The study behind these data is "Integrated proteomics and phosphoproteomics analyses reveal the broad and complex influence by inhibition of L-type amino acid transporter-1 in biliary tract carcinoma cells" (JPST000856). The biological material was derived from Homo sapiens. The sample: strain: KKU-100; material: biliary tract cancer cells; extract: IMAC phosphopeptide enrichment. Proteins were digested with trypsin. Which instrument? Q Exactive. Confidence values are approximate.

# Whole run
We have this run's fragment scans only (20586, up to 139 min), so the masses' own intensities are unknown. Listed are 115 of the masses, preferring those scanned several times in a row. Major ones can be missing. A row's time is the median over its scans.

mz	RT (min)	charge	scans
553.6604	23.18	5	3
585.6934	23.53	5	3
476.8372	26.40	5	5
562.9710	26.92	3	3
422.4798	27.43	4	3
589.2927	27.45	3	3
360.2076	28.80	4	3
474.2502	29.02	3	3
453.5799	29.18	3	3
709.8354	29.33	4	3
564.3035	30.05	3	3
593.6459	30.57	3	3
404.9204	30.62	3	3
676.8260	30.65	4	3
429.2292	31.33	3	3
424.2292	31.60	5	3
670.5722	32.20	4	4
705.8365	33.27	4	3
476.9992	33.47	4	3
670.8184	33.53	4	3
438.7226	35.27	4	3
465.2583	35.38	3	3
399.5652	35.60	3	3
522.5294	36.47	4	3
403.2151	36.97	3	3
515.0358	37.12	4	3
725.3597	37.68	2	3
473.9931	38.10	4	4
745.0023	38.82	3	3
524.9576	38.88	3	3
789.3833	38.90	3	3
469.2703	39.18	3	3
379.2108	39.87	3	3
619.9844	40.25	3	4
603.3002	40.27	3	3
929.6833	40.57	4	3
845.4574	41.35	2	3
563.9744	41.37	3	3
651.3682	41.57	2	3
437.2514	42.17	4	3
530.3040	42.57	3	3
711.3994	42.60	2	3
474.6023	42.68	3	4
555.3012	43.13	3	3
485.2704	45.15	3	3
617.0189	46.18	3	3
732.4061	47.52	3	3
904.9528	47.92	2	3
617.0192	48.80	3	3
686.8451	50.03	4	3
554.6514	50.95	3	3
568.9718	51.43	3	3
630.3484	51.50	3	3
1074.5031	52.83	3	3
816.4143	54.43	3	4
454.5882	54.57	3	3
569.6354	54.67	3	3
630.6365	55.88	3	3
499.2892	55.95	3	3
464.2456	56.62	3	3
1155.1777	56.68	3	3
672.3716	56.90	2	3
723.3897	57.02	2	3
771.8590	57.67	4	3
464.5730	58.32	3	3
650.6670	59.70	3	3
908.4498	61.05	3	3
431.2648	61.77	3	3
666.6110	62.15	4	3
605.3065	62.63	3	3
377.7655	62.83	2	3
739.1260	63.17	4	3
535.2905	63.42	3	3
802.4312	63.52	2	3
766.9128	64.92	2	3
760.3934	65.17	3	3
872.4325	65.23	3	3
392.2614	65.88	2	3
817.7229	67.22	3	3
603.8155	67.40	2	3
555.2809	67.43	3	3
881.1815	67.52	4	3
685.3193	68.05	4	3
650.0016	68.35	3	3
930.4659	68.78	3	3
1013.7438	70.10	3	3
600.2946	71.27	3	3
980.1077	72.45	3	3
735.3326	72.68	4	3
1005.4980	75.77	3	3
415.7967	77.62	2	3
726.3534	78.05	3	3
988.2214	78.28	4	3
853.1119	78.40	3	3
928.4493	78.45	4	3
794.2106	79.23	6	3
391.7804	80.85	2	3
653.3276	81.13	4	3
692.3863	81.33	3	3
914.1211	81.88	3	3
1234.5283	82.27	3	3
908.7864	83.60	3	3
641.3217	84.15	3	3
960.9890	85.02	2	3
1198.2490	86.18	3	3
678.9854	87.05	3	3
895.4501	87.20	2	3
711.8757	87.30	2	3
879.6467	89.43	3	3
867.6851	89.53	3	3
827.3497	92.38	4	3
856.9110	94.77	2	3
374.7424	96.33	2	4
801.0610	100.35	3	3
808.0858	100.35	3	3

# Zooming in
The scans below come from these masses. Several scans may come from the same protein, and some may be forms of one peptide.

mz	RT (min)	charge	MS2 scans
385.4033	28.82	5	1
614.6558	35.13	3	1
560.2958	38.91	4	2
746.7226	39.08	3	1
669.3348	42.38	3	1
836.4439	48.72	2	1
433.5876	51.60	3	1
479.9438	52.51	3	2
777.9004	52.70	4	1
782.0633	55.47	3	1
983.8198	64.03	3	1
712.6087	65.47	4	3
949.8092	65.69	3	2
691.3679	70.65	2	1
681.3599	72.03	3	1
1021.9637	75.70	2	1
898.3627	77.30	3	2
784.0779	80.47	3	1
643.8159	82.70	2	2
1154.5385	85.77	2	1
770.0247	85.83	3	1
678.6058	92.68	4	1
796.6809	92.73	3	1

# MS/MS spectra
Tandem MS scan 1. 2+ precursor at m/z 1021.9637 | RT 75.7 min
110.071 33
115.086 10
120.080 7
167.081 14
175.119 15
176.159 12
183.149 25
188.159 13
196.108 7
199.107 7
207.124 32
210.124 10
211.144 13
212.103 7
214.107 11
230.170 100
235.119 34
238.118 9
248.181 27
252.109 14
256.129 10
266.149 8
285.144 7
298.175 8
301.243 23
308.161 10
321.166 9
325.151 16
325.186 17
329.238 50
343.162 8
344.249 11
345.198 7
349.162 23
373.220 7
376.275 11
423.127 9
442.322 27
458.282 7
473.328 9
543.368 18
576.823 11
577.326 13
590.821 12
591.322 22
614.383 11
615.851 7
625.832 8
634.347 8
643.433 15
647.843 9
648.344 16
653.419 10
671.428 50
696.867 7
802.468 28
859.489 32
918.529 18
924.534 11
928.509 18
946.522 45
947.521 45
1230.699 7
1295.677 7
Annotated peaks: b1 +(tmt)-V = 329.24, b2 +L = 442.32, b3 +T = 543.37, b4 +Q = 671.43, b5 +M = 802.47, b6 +G = 859.49, b7 +S = 946.52, b9 2+ +PH = 590.82, b10 2+ +N = 647.84, b4-H2O = 653.42, b7-H2O = 928.51, a1 = 301.24, a4 = 643.43, a7 = 918.53, NPI internal = 325.19, PHN internal = 349.16, Imm-H = 110.07, tag ion = 230.17, b7 isotope = 947.52
Peptide call: (tmt)-VLTQMGSPHNPIS(ph)S(ph)VS (prob. 90%); or (tmt)-VLTQMGSPHNPIS(ph)SVS(ph) (prob. 5%)
From: Mothers against decapentaplegic homolog 9 (SMAD9, O15198) (or a close relative)

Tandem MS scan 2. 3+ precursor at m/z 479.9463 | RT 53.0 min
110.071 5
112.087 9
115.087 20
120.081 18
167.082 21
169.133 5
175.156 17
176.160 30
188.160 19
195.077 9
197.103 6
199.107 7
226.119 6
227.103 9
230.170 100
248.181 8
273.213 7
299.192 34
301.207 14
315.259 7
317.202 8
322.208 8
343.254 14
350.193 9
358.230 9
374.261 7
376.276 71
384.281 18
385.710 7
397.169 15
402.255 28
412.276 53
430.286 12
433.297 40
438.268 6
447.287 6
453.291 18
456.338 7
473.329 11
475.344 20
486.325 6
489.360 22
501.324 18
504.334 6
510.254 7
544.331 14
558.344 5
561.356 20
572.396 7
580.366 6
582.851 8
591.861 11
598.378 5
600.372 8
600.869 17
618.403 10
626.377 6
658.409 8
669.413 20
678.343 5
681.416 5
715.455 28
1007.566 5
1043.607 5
Annotated peaks: y1 +K(tmt) = 376.28, y2 +L = 489.36, y3 +E = 618.40, y4 +P = 715.46, y4 2+ = 358.23, b1 +(tmt)-S(ph) = 397.17, b2 +I = 510.25, b2-H3PO4 = 412.28, precursor-H3PO4 3+ = 447.29, Imm-R-NH3 = 112.09, tag ion = 230.17
Peptide call: (tmt)-S(ph)IGRPELK(tmt) (prob. 99%)
From: Pirin (PIR, O00625)

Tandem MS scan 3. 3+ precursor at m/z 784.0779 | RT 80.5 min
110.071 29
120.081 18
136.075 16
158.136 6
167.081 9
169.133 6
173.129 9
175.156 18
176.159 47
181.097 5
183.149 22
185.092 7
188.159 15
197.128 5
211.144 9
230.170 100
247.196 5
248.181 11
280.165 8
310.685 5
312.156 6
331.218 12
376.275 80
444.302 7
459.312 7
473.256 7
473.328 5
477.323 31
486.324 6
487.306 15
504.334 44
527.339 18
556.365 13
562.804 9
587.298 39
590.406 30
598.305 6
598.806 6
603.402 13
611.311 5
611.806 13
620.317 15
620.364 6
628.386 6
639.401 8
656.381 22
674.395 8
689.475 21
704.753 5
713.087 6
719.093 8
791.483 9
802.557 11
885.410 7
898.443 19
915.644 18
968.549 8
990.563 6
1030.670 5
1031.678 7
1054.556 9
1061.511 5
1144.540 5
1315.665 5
Annotated peaks: y1 +K(tmt) = 376.28, y2 +T = 477.32, y3 +L = 590.41, y4 +V = 689.48, y5 +I = 802.56, y6 +I = 915.64, y7 +D = 1030.67, y2-H2O = 459.31, tag ion = 230.17, y7 isotope = 1031.68
Peptide call: (tmt)-S(ph)TS(ph)RDRLDDIIVLTK(tmt) (prob. 40%); or (tmt)-S(ph)T(ph)SRDRLDDIIVLTK(tmt) (prob. 35%); or (tmt)-ST(ph)S(ph)RDRLDDIIVLTK(tmt) (prob. 25%)
From: LysM and putative peptidoglycan-binding domain-containing protein 3 (LYSMD3, Q7Z3D4)

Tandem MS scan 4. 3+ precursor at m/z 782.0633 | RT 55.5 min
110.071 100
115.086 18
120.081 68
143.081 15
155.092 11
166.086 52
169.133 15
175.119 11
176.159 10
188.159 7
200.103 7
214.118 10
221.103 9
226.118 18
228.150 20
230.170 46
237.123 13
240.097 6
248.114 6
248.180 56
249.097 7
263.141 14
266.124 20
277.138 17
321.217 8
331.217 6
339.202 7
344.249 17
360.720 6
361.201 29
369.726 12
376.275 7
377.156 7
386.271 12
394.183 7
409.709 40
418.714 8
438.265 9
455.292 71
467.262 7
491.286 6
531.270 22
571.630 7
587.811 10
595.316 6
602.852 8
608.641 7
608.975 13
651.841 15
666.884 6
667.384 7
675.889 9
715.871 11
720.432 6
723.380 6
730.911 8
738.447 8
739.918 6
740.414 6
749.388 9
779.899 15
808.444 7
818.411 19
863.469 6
Annotated peaks: y1 +F = 166.09, y2 +A = 237.12, b1 +(tmt)-R = 386.27, b2 2+ +S(ph) = 277.14, b4 +PV = 749.39, b5 2+ +S = 418.71, b7 2+ +PQ = 531.27, b8 2+ +L = 587.81, b9 2+ +Q = 651.84, b10 2+ +Q = 715.87, b11 2+ +Q = 779.90, b2-H3PO4 = 455.29, b2-H3PO4 2+ = 228.15, b5-H3PO4 = 738.45, b5-H2O = 818.41, b5-H3PO4 2+ = 369.73, b5-H2O 2+ = 409.71, b9-H3PO4 2+ = 602.85, b10-H3PO4 2+ = 666.88, b11-H3PO4 2+ = 730.91, b13-H3PO4 2+ = 863.47, AA-CO internal = 115.09, AA internal = 143.08, QA internal = 200.10, AAA internal = 214.12, PQ internal = 226.12, QH internal = 266.12, PQL internal = 339.20, QQH internal = 394.18, PQLQ internal = 467.26, PQLQQ internal = 595.32, PQLQQQ internal = 723.38, Imm-H = 110.07, Imm-F = 120.08, tag ion = 230.17, b10-H3PO4 2+ isotope = 667.38
Peptide call: (tmt)-RS(ph)PVSPQLQQQHQAAAAAF (prob. 99%)
From: Cytoplasmic polyadenylation element-binding protein 2 (CPEB2, Q7Z5Q1)

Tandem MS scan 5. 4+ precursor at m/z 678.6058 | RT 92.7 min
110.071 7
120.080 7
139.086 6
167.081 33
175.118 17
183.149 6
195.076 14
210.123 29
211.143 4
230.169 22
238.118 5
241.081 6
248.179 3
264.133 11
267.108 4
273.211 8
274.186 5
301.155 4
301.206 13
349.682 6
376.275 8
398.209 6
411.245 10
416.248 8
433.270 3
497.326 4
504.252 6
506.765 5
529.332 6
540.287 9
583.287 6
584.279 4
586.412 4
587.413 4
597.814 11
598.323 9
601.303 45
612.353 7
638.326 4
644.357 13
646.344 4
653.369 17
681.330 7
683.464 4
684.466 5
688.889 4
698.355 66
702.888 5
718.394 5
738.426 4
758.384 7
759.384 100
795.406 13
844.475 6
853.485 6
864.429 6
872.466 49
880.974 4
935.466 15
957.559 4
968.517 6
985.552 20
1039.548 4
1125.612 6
Annotated peaks: y1 +R = 175.12, y2 +V = 274.19, y3 +H = 411.25, y4 +E = 540.29, y5 +L = 653.37, y7 +SL = 853.49, y8 +D = 968.52, y9 +A = 1039.55, b1 +(tmt)-A = 301.21, b3 +PV = 497.33, b4 +D = 612.35, b7 2+ +EDR = 506.77, b8 +L = 1125.61, b9-H3PO4 2+ = 597.81, b10-H3PO4 2+ = 646.34, b11-H3PO4 2+ = 702.89, b15-H3PO4 2+ = 880.97, a1 = 273.21, Imm-H = 110.07, tag ion = 230.17
Peptide call: (tmt)-APVDEDRLS(ph)PLVAADSLLEHVR (prob. 99%)
From: Transcription factor E2F1 (E2F1, Q01094)

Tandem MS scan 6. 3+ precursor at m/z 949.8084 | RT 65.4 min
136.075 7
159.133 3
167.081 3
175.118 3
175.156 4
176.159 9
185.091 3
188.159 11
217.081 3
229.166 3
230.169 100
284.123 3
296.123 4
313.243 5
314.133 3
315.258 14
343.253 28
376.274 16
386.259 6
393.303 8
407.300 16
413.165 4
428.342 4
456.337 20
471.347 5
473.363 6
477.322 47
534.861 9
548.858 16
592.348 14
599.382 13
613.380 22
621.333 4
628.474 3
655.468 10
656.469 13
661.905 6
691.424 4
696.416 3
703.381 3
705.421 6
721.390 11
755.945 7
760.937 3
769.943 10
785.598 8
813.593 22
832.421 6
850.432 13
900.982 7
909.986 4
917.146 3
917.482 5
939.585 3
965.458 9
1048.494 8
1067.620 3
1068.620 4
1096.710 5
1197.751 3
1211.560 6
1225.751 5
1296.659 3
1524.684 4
Annotated peaks: y1 +K(tmt) = 376.27, y2 +T = 477.32, y3 +D = 592.35, y4 +E = 721.39, y5 +E = 850.43, y6 +D = 965.46, b1 +(tmt)-L = 343.25, b2 +L = 456.34, b3 +K(tmt) = 813.59, b3 2+ = 407.30, b6 +PGE = 1096.71, b6 2+ = 548.86, b7 +E = 1225.75, b7 2+ = 613.38, b8 2+ +P = 661.91, b9 2+ +S = 705.42, b10 2+ +E = 769.94, y4-H2O = 703.38, y5-H2O = 832.42, y7-H3PO4 = 1048.49, y8-H3PO4 = 1211.56, y11-H3PO4 = 1524.68, b9-H2O 2+ = 696.42, b10-H2O 2+ = 760.94, a1 = 315.26, a2 = 428.34, a3 = 785.60, a7 = 1197.75, precursor-H3PO4 3+ = 917.15, PS-H2O internal = 167.08, PS internal = 185.09, SE internal = 217.08, PGE internal = 284.12, EPS-H2O internal = 296.12, EPS internal = 314.13, PGEE internal = 413.17, LK(tmt) internal = 471.35, Imm-Y = 136.08, tag ion = 230.17, precursor-H3PO4 3+ isotope = 917.48
Peptide call: (tmt)-LLK(tmt)PGEEPSEYT(ph)DEEDTK(tmt) (prob. 95%)
From: Membrane-associated progesterone receptor component 2 (PGRMC2, O15173)

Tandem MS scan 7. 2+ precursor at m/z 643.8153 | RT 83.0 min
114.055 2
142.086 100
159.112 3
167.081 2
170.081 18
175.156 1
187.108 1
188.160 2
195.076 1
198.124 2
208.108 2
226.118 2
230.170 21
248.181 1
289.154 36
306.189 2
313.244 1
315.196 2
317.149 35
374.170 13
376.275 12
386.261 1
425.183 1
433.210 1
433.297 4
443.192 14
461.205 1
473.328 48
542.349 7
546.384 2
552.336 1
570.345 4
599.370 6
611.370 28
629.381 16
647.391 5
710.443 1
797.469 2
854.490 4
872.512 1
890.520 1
Annotated peaks: y1 +K(tmt) = 376.28, b1 +(ac)-V = 142.09, tag ion = 230.17
Peptide call: (ac)-VTQES(ph)MLK(tmt) (prob. 80%)
From: Isoform 2 of FRAS1-related extracellular matrix protein 1 (FREM1, Q5H8C1-2), if the peptide is right

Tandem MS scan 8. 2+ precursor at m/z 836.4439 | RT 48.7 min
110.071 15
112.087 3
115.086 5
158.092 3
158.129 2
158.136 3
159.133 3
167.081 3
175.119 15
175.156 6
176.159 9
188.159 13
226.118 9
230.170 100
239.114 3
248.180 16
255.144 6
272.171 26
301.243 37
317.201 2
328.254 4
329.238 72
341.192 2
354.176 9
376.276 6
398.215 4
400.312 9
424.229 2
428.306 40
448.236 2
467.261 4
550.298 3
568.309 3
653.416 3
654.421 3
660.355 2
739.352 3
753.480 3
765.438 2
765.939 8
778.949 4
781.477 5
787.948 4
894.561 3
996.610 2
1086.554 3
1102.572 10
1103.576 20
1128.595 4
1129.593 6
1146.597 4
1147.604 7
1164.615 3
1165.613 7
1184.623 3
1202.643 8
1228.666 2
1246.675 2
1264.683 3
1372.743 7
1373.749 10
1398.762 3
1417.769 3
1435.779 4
Annotated peaks: y1 +R = 175.12, y2 +P = 272.17, b1 +(tmt)-V = 329.24, b2 +V = 428.31, b4 +PQ = 653.42, b5 +Q = 781.48, b6 +I = 894.56, y1-NH3 = 158.09, y2-NH3 = 255.14, y3-H3PO4 = 341.19, y10-H3PO4 = 1146.60, a1 = 301.24, a2 = 400.31, a5 = 753.48, PQ internal = 226.12, TH internal = 239.11, PQQ internal = 354.18, PQQI internal = 467.26, PQQIT internal = 568.31, Imm-H = 110.07, Imm-R-NH3 = 112.09, tag ion = 230.17
Peptide call: (tmt)-VVPQQITHTS(ph)PR (prob. 90%); or (tmt)-VVPQQIT(ph)HTSPR (prob. 5%)
From: Histone deacetylase complex subunit SAP130 (SAP130, Q9H0E3)

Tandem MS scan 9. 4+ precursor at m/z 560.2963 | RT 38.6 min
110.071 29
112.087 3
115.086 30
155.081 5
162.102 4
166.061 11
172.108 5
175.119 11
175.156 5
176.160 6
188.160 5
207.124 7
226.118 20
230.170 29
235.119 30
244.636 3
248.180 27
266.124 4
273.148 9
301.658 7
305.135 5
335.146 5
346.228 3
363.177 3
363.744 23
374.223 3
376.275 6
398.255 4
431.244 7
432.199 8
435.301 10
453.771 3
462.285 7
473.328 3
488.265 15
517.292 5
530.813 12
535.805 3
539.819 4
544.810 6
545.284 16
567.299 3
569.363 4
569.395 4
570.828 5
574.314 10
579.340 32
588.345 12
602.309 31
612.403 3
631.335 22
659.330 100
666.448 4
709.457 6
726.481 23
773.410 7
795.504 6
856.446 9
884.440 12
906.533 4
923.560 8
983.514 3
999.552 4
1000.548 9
Annotated peaks: y1 +R = 175.12, y4 +PPK(tmt) = 726.48, y4 2+ = 363.74, b2 +(tmt)-GS = 374.22, b3 +G = 431.24, b4 +G = 488.27, b5 +G = 545.28, b6 +G = 602.31, b7 +G = 659.33, b9 +PQ = 884.44, b10 +V = 983.51, y3-NH3 = 612.40, y4-NH3 = 709.46, y5-H3PO4 = 795.50, y5-H3PO4 2+ = 398.26, y6-H3PO4 = 923.56, y6-H3PO4 2+ = 462.29, y7-H3PO4 2+ = 530.81, y8-H3PO4 2+ = 579.34, a2 = 346.23, a5 = 517.29, a6 = 574.31, a7 = 631.34, a9 = 856.45, GP internal = 155.08, PH-CO internal = 207.12, PQ internal = 226.12, PH internal = 235.12, HQ internal = 266.12, PHQ internal = 363.18, Imm-H = 110.07, Imm-R-NH3 = 112.09, tag ion = 230.17
Peptide call: (tmt)-GSGGGGGPQVPHQS(ph)PPK(tmt)R (prob. 99%)
From: Protein FAM53C (FAM53C, Q9NYF3)

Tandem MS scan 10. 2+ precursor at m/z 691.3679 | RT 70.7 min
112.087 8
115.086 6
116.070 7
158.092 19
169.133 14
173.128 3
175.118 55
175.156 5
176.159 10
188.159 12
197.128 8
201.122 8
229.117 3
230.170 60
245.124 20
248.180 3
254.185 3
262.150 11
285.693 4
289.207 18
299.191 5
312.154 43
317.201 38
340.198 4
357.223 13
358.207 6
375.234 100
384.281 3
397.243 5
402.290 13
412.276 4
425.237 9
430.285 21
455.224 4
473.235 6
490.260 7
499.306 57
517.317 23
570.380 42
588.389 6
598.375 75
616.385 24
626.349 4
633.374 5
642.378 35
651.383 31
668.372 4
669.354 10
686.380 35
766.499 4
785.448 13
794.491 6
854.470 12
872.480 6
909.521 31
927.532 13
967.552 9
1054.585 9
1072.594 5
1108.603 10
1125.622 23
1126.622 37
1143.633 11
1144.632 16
Annotated peaks: y1 +R = 175.12, y2 +S = 262.15, y3 +L = 375.23, y4 +D = 490.26, y6 +PV = 686.38, y7 +V = 785.45, b1 +(tmt)-S = 317.20, b2 +L = 430.29, y1-NH3 = 158.09, y2-NH3 = 245.12, y3-H2O = 357.22, y3-NH3 = 358.21, y4-NH3 = 473.24, y6-H2O = 668.37, y6-NH3 = 669.35, y8-H3PO4 = 854.47, y9-H3PO4 = 967.55, b2-H2O = 412.28, b3-H3PO4 = 499.31, b4-H3PO4 = 598.38, b6-H3PO4 = 794.49, b7-H3PO4 = 909.52, a1 = 289.21, a2 = 402.29, precursor-H3PO4 2+ = 642.38, VP-CO internal = 169.13, LS-CO internal = 173.13, VP internal = 197.13, LS internal = 201.12, DL internal = 229.12, PVD internal = 312.15, PVDL internal = 425.24, Imm-R-NH3 = 112.09, tag ion = 230.17
Peptide call: (tmt)-SLS(ph)VPVDLSR (prob. 99%)
From: Protein FAM53C (FAM53C, Q9NYF3)

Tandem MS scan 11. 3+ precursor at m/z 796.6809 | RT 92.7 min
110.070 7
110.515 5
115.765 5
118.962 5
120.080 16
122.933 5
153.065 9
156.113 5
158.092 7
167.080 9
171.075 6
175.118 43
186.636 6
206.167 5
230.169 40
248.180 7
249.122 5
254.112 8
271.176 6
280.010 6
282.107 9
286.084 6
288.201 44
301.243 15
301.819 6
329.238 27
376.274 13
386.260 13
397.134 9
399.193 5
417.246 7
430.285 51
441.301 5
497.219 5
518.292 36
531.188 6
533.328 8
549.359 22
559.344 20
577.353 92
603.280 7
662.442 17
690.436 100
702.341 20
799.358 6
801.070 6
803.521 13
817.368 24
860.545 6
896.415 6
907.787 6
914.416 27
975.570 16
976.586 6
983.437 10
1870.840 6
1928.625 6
Annotated peaks: y1 +R = 175.12, y2 +L = 288.20, y3 +E = 417.25, y4 +T = 518.29, b1 +(tmt)-V = 329.24, b2 +T = 430.29, b3 +F = 577.35, b4 +L = 690.44, b5 +I = 803.52, b6 +G = 860.55, b7 +D = 975.57, y1-NH3 = 158.09, y2-NH3 = 271.18, y6-H3PO4 = 702.34, y7-H3PO4 = 817.37, y8-H3PO4 = 914.42, b3-H2O = 559.34, a1 = 301.24, a3 = 549.36, a4 = 662.44, TF internal = 249.12, Imm-F = 120.08, tag ion = 230.17
Peptide call: (tmt)-VTFLIGDSM(ox)S(ph)PDS(ph)DTELR (prob. 75%); or (tmt)-VTFLIGDS(ph)M(ox)SPDS(ph)DTELR (prob. 20%)
From: Folliculin-interacting protein 1 (FNIP1, Q8TF40)

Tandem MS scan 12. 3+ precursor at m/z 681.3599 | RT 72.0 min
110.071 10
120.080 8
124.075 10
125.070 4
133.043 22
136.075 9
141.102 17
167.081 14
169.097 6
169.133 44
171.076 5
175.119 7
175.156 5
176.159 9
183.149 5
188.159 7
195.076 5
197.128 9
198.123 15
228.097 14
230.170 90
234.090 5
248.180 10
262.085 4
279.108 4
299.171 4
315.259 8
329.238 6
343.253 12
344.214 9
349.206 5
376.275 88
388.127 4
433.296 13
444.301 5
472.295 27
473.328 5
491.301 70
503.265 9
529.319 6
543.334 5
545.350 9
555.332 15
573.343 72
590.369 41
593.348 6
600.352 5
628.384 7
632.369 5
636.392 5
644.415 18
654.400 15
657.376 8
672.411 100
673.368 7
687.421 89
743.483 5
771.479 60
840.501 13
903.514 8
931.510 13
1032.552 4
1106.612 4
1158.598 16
Annotated peaks: y1 +K(tmt) = 376.28, y2 +D = 491.30, y3 +V = 590.37, y4 +P = 687.42, y4 2+ = 344.21, b1 +(tmt)-L = 343.25, b2 +E = 472.30, b3 +T = 573.34, b4 +V = 672.41, b5 +V = 771.48, b6 +C(cam) = 931.51, b7 +T = 1032.55, b3-H2O = 555.33, b4-H2O = 654.40, b9-H3PO4 = 1158.60, a1 = 315.26, a2 = 444.30, a3 = 545.35, a4 = 644.42, a5 = 743.48, a6 = 903.51, VP-CO internal = 169.13, VP internal = 197.13, C(cam)T-CO internal = 234.09, C(cam)T internal = 262.09, Imm-C(cam) = 133.04, tag ion = 230.17
Peptide call: (tmt)-LETVVC(cam)TGS(ph)VPVDK(tmt) (prob. 90%); or (tmt)-LETVVC(cam)T(ph)GSVPVDK(tmt) (prob. 10%)
From: Folliculin-interacting protein 1 (FNIP1, Q8TF40)

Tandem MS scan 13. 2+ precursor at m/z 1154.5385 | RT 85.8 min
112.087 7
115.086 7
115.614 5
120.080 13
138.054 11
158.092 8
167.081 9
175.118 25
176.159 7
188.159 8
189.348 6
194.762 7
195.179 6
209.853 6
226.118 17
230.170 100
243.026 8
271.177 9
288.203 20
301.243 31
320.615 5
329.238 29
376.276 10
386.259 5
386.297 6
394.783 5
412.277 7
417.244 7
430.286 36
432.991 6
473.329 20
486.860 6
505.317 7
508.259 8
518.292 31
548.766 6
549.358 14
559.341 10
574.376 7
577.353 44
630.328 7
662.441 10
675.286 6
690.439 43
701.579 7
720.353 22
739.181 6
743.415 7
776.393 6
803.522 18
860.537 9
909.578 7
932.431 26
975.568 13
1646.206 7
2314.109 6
Annotated peaks: y1 +R = 175.12, y2 +L = 288.20, y3 +E = 417.24, y4 +T = 518.29, y6 +SD = 720.35, y8 +PD = 932.43, b1 +(tmt)-V = 329.24, b2 +T = 430.29, b3 +F = 577.35, b4 +L = 690.44, b5 +I = 803.52, b6 +G = 860.54, b7 +D = 975.57, y1-NH3 = 158.09, y2-NH3 = 271.18, b2-H2O = 412.28, b3-H2O = 559.34, a1 = 301.24, a3 = 549.36, a4 = 662.44, Imm-R-NH3 = 112.09, Imm-F = 120.08, tag ion = 230.17
Peptide call: (tmt)-VTFLIGDSM(ox)S(ph)PDSDTELR (prob. 75%); or (tmt)-VTFLIGDS(ph)M(ox)SPDSDTELR (prob. 25%)
From: Folliculin-interacting protein 1 (FNIP1, Q8TF40)

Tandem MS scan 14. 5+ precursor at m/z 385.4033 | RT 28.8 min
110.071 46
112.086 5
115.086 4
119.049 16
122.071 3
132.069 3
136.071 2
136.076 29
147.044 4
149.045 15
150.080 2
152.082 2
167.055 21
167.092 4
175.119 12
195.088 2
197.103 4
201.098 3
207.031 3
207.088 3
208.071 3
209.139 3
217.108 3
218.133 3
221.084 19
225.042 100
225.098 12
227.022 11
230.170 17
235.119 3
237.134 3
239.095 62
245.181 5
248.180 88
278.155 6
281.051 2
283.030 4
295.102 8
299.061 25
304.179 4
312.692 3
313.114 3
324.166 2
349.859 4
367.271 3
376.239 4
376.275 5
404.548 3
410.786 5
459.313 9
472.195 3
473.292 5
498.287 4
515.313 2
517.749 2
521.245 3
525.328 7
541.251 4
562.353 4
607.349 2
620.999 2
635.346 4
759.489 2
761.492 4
Annotated peaks: no assignments
Peptide call: unknown

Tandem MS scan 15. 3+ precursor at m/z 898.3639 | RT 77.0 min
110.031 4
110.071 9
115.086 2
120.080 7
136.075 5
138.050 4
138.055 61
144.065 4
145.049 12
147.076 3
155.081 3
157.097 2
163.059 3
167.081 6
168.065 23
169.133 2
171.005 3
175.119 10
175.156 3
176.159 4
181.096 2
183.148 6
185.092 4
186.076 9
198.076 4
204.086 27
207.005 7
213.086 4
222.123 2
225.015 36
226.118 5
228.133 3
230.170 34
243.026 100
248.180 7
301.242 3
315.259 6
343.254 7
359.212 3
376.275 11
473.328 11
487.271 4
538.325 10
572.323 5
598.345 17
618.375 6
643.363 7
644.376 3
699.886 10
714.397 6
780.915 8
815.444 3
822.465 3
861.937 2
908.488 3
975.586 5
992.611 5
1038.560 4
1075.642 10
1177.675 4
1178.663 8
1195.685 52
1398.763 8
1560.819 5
Annotated peaks: no assignments
Peptide call: no reliable match

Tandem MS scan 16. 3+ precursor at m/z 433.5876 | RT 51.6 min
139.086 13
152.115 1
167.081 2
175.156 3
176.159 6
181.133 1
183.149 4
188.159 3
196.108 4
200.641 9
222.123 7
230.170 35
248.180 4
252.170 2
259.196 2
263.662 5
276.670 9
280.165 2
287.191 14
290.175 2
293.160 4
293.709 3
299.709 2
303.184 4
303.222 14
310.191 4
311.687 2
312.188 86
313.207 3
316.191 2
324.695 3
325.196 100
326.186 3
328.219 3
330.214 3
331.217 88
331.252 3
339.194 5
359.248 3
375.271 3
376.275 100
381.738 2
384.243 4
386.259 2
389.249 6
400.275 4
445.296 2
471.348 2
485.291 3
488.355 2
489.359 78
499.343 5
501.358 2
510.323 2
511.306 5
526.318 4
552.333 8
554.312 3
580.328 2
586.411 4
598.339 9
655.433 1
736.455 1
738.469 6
Annotated peaks: y1 +K(tmt) = 376.28, b2 +(tmt)-AV = 400.28, b5 +LAA = 655.43, y1-NH3 = 359.25, y2-H2O = 445.30, b6-H3PO4 = 738.47, tag ion = 230.17
Peptide call: (tmt)-AVLAAT(ph)SK(tmt) (prob. 35%); or (tmt)-AVLAATS(ph)K(tmt) (prob. 15%)
From: GDNF-inducible zinc finger protein 1 (GZF1, Q9H116), if the peptide is right

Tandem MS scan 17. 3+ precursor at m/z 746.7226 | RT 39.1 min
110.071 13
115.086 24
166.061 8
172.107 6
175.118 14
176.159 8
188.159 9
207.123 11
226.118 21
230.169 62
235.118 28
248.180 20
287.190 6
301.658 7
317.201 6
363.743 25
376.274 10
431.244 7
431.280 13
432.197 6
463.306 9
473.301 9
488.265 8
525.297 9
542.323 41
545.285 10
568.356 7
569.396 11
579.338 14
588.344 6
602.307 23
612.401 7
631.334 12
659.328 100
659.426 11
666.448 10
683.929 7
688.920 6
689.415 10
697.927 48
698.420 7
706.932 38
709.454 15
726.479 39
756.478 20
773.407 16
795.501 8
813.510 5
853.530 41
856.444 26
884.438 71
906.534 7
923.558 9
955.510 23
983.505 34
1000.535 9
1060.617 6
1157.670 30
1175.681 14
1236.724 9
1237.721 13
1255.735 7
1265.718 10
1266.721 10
The same neutral mass as scan 9, in a different charge state and at about the same time. Recurring here: scan 9's b5, b6, b7, b9, b10, y1, y4 and y4 2+.
Annotated peaks: y1 +R = 175.12, y4 +PPK(tmt) = 726.48, y4 2+ = 363.74, b1 +(tmt)-G = 287.19, b3 +SG = 431.24, b4 +G = 488.27, b5 +G = 545.29, b6 +G = 602.31, b7 +G = 659.33, b9 +PQ = 884.44, b10 +V = 983.51, y3-NH3 = 612.40, y4-NH3 = 709.45, y5-H3PO4 = 795.50, y6-H3PO4 = 923.56, y7-H3PO4 = 1060.62, y8-H3PO4 = 1157.67, y8-H3PO4 2+ = 579.34, a7 = 631.33, a9 = 856.44, a10 = 955.51, Imm-H = 110.07, tag ion = 230.17
Peptide call: (tmt)-GSGGGGGPQVPHQS(ph)PPK(tmt)R (prob. 99%)
From: Protein FAM53C (FAM53C, Q9NYF3)

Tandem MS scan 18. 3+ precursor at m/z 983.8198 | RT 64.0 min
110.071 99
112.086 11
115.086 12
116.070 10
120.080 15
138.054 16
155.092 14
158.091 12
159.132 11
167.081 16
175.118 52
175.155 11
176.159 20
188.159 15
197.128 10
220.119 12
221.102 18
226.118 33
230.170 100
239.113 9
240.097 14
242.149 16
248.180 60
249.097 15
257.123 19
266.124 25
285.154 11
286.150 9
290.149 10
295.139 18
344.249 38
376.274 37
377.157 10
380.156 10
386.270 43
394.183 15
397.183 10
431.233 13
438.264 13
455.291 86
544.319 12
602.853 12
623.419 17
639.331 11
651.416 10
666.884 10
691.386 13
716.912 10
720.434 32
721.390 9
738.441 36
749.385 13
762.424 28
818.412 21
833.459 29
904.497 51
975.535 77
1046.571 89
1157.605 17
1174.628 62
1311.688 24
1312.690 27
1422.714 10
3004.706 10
Annotated peaks: y1 +R = 175.12, y3 +QQ = 431.23, y4 +L = 544.32, y5 +F = 691.39, y6 +A = 762.42, y7 +A = 833.46, y8 +A = 904.50, y9 +A = 975.54, y10 +A = 1046.57, y11 +Q = 1174.63, y12 +H = 1311.69, b1 +(tmt)-R = 386.27, b4 +S(ph)PV = 749.39, y1-NH3 = 158.09, y2-NH3 = 286.15, y11-NH3 = 1157.61, y13-NH3 = 1422.71, b2-H3PO4 = 455.29, b4-H3PO4 = 651.42, b5-H3PO4 = 818.41, a4 = 721.39, PV internal = 197.13, PQ internal = 226.12, QL internal = 242.15, QQ internal = 257.12, QH internal = 266.12, AAAA internal = 285.15, AAF internal = 290.15, QQH internal = 394.18, Imm-H = 110.07, Imm-R-NH3 = 112.09, Imm-F = 120.08, tag ion = 230.17, y12 isotope = 1312.69
Peptide call: (tmt)-RS(ph)PVS(ph)PQLQQQHQAAAAAFLQQR (prob. 99%)
From: Cytoplasmic polyadenylation element-binding protein 2 (CPEB2, Q7Z5Q1)

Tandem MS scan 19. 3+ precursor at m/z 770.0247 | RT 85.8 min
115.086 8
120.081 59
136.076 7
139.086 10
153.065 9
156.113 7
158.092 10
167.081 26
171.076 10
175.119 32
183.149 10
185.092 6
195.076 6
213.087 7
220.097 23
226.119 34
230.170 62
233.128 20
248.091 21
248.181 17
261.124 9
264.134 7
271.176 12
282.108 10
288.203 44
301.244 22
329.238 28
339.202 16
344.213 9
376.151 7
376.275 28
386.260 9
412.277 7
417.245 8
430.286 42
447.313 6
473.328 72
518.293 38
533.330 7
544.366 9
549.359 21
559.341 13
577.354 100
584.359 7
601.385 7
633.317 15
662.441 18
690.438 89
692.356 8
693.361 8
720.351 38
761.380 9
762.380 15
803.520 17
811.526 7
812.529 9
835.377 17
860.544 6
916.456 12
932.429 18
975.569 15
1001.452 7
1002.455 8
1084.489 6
Annotated peaks: y1 +R = 175.12, y2 +L = 288.20, y3 +E = 417.25, y4 +T = 518.29, y5 +D = 633.32, y6 +S = 720.35, y7 +D = 835.38, y8 +P = 932.43, b1 +(tmt)-V = 329.24, b2 +T = 430.29, b3 +F = 577.35, b4 +L = 690.44, b5 +I = 803.52, b6 +G = 860.54, b7 +D = 975.57, y1-NH3 = 158.09, y2-NH3 = 271.18, y9-H3PO4 = 1001.45, b2-H2O = 412.28, b3-H2O = 559.34, a1 = 301.24, a3 = 549.36, a4 = 662.44, PD-CO internal = 185.09, PD internal = 213.09, Imm-F = 120.08, tag ion = 230.17, y9-H3PO4 isotope = 1002.46
Peptide call: (tmt)-VTFLIGDSM(ox)S(ph)PDSDTELR (prob. 90%); or (tmt)-VTFLIGDS(ph)M(ox)SPDSDTELR (prob. 10%)
From: Folliculin-interacting protein 1 (FNIP1, Q8TF40)

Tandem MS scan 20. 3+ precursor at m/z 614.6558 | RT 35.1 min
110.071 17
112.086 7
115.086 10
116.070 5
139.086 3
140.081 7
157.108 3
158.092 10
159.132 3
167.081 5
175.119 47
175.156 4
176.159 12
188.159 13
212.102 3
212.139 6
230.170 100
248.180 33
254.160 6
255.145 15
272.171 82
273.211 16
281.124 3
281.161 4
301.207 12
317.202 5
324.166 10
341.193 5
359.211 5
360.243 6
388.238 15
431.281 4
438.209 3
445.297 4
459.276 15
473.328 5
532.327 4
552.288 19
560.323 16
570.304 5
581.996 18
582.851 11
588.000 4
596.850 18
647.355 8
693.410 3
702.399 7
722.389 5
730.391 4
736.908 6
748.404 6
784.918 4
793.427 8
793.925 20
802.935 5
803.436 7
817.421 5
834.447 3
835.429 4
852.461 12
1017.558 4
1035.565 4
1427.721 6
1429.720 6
Annotated peaks: y1 +R = 175.12, y2 +P = 272.17, b1 +(tmt)-A = 301.21, b2 +S = 388.24, b3 +A = 459.28, b4 +T = 560.32, b5 +S = 647.36, b6 +T = 748.40, b7 +S = 835.43, b8 2+ +K(tmt) = 596.85, b10 2+ +PN = 702.40, y1-H2O = 157.11, y1-NH3 = 158.09, y2-H2O = 254.16, y2-NH3 = 255.15, y3-H3PO4 = 341.19, y5-H3PO4 = 552.29, y12-H3PO4 2+ = 722.39, b6-H2O = 730.39, b7-H2O = 817.42, b11-H3PO4 2+ = 736.91, a1 = 273.21, a2 = 360.24, a3 = 431.28, a4 = 532.33, precursor-H3PO4 3+ = 582.00, PN internal = 212.10, SK(tmt) internal = 445.30, Imm-R-NH3 = 112.09, tag ion = 230.17
Peptide call: (tmt)-ASATSTSK(tmt)PNS(ph)PR (prob. 99%)
From: Ubiquitin carboxyl-terminal hydrolase 31 (USP31, Q70CQ4)

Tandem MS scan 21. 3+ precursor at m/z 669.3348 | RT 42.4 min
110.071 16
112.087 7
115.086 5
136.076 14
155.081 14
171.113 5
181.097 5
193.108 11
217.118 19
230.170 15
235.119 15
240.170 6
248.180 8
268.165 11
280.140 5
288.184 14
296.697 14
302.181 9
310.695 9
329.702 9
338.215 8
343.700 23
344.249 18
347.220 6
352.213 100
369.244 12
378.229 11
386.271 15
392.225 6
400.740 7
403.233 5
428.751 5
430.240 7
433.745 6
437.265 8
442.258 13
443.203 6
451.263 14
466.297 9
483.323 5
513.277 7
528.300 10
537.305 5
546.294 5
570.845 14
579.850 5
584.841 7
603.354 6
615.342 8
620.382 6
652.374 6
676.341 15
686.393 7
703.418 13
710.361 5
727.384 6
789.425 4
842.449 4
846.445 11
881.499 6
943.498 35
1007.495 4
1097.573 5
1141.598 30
Annotated peaks: y4 2+ = 329.70, b1 +(tmt)-R = 386.27, b3 +FS = 620.38, b3 2+ = 310.70, y7-H2O = 1007.50, b3-NH3 = 603.35, b3-NH3 2+ = 302.18, b6-H3PO4 2+ = 442.26, Imm-R-NH3 = 112.09, tag ion = 230.17
Peptide call: (tmt)-RFSPPS(ph)SS(ph)LQPGK(tmt) (prob. 45%); or (tmt)-RFSPPS(ph)S(ph)SLQPGK(tmt) (prob. 25%); or (tmt)-RFSPPSS(ph)S(ph)LQPGK(tmt) (prob. 20%)
From: Runt-related transcription factor 2 (RUNX2, Q13950)

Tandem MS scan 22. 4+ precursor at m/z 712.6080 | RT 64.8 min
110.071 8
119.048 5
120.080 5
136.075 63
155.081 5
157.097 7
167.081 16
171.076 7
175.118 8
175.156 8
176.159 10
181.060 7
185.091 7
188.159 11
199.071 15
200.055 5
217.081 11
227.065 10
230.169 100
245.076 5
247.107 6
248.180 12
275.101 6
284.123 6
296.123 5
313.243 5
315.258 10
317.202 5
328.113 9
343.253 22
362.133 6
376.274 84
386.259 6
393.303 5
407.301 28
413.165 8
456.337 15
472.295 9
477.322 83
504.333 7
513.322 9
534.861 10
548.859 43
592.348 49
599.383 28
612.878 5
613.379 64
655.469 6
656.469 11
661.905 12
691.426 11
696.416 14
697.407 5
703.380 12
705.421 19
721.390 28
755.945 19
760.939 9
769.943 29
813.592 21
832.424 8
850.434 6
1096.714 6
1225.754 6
Annotated peaks: y1 +K(tmt) = 376.27, y2 +T = 477.32, y3 +D = 592.35, y4 +E = 721.39, y5 +E = 850.43, b1 +(tmt)-L = 343.25, b2 +L = 456.34, b3 +K(tmt) = 813.59, b3 2+ = 407.30, b6 +PGE = 1096.71, b6 2+ = 548.86, b7 +E = 1225.75, b7 2+ = 613.38, b8 2+ +P = 661.91, b9 2+ +S = 705.42, b10 2+ +E = 769.94, y4-H2O = 703.38, y5-H2O = 832.42, b9-H2O 2+ = 696.42, b10-H2O 2+ = 760.94, a1 = 315.26, PG internal = 155.08, PS-CO internal = 157.10, PS-H2O internal = 167.08, PS internal = 185.09, SE-H2O internal = 199.07, SE internal = 217.08, DE-H2O internal = 227.07, DE internal = 245.08, PGE internal = 284.12, PGEE internal = 413.17, Imm-Y = 136.08, tag ion = 230.17
Peptide call: (tmt)-LLK(tmt)PGEEPSEYT(ph)DEEDTK(tmt) (prob. 40%); or (tmt)-LLK(tmt)PGEEPS(ph)EYTDEEDTK(tmt) (prob. 30%); or (tmt)-LLK(tmt)PGEEPSEY(ph)TDEEDTK(tmt) (prob. 30%)
From: Membrane-associated progesterone receptor component 2 (PGRMC2, O15173)

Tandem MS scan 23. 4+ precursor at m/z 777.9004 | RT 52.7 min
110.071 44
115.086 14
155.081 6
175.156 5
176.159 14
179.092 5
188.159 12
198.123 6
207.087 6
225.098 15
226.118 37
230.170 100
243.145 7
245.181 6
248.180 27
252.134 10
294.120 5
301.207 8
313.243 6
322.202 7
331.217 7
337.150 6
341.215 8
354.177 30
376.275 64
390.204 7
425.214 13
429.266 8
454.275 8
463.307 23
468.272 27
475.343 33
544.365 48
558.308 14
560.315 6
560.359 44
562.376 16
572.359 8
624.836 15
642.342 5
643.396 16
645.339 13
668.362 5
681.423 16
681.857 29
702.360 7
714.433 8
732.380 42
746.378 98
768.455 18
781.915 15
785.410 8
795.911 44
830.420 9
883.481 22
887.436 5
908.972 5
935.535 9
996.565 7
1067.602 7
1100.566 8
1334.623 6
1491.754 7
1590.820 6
Annotated peaks: y1 +K(tmt) = 376.28, y2 +V = 475.34, y3 +S(ph) = 642.34, y4 2+ +H = 390.20, b1 +(tmt)-T = 331.22, b4 +C(cam)SK(tmt) = 935.54, b4 2+ = 468.27, b6 2+ +PS = 560.32, b7 2+ +E = 624.84, b8 2+ +N = 681.86, b9 +E = 1491.75, b9 2+ = 746.38, b10 +V = 1590.82, b10 2+ = 795.91, y3-H3PO4 = 544.37, y4-H3PO4 = 681.42, y4-H3PO4 2+ = 341.22, y5-H3PO4 = 768.46, y6-H3PO4 = 883.48, y7-H3PO4 = 996.57, y8-H3PO4 = 1067.60, PQ-CO internal = 198.12, SH-H2O internal = 207.09, SH internal = 225.10, PQ internal = 226.12, PQQ internal = 354.18, PQQA internal = 425.21, Imm-H = 110.07, tag ion = 230.17
Peptide call: (tmt)-TC(cam)SK(tmt)PSENEVPQQAIDSHS(ph)VK(tmt) (prob. 90%)
From: Transforming acidic coiled-coil-containing protein 1 (TACC1, O75410)

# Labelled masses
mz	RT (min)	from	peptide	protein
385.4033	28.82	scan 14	no label	-
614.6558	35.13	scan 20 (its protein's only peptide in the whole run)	(tmt)-ASATSTSK(tmt)PNS(ph)PR	USP31 (rests on one peptide)
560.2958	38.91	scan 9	(tmt)-GSGGGGGPQVPHQS(ph)PPK(tmt)R	FAM53C
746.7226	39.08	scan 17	(tmt)-GSGGGGGPQVPHQS(ph)PPK(tmt)R	FAM53C
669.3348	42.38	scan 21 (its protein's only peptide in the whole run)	(tmt)-RFSPPS(ph)SS(ph)LQPGK(tmt) (site uncertain)	RUNX2 (rests on one peptide)
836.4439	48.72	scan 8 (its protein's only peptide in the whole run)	(tmt)-VVPQQITHTS(ph)PR (site uncertain)	SAP130 (rests on one peptide)
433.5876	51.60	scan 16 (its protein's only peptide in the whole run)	(tmt)-AVLAAT(ph)SK(tmt) (only a guess)	GZF1, if the peptide is right (rests on one peptide)
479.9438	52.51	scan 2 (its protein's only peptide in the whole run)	(tmt)-S(ph)IGRPELK(tmt)	PIR (rests on one peptide)
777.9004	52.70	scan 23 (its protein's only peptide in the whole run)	(tmt)-TC(cam)SK(tmt)PSENEVPQQAIDSHS(ph)VK(tmt)	TACC1 (rests on one peptide)
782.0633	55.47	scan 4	(tmt)-RS(ph)PVSPQLQQQHQAAAAAF	CPEB2
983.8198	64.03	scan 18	(tmt)-RS(ph)PVS(ph)PQLQQQHQAAAAAFLQQR	CPEB2
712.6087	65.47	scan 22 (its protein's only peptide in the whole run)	(tmt)-LLK(tmt)PGEEPSEYT(ph)DEEDTK(tmt) (site uncertain)	PGRMC2 (rests on one peptide)
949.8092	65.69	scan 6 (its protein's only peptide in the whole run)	(tmt)-LLK(tmt)PGEEPSEYT(ph)DEEDTK(tmt)	PGRMC2 (rests on one peptide)
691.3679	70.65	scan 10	(tmt)-SLS(ph)VPVDLSR	FAM53C
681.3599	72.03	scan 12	(tmt)-LETVVC(cam)TGS(ph)VPVDK(tmt) (site uncertain)	FNIP1
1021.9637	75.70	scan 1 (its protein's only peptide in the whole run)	(tmt)-VLTQMGSPHNPIS(ph)S(ph)VS (site uncertain)	SMAD9 (or a close relative) (rests on one peptide)
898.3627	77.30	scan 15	no label	-
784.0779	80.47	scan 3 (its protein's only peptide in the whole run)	(tmt)-S(ph)TS(ph)RDRLDDIIVLTK(tmt) (site uncertain)	LYSMD3 (rests on one peptide)
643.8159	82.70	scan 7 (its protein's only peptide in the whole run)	(ac)-VTQES(ph)MLK(tmt) (uncertain)	FREM1, if the peptide is right (rests on one peptide)
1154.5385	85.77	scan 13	(tmt)-VTFLIGDSM(ox)S(ph)PDSDTELR (site uncertain)	FNIP1
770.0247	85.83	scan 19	(tmt)-VTFLIGDSM(ox)S(ph)PDSDTELR (site uncertain)	FNIP1
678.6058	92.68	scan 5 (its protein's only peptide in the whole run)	(tmt)-APVDEDRLS(ph)PLVAADSLLEHVR	E2F1 (rests on one peptide)
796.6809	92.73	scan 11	(tmt)-VTFLIGDSM(ox)S(ph)PDS(ph)DTELR (site uncertain)	FNIP1

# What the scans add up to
- Scans 4 and 18: 2 peptides of Cytoplasmic polyadenylation element-binding protein 2 (CPEB2, Q7Z5Q1). These scans cover residues 88-110 of its 589 residues.
- Scans 9, 10 and 17: 2 peptides of Protein FAM53C (FAM53C, Q9NYF3). These scans cover residues 120-129 and 149-166 of its 392 residues.
- Scans 11, 12, 13 and 19: 2 peptides of Folliculin-interacting protein 1 (FNIP1, Q8TF40). These scans cover residues 678-691 and 751-768 of its 1166 residues.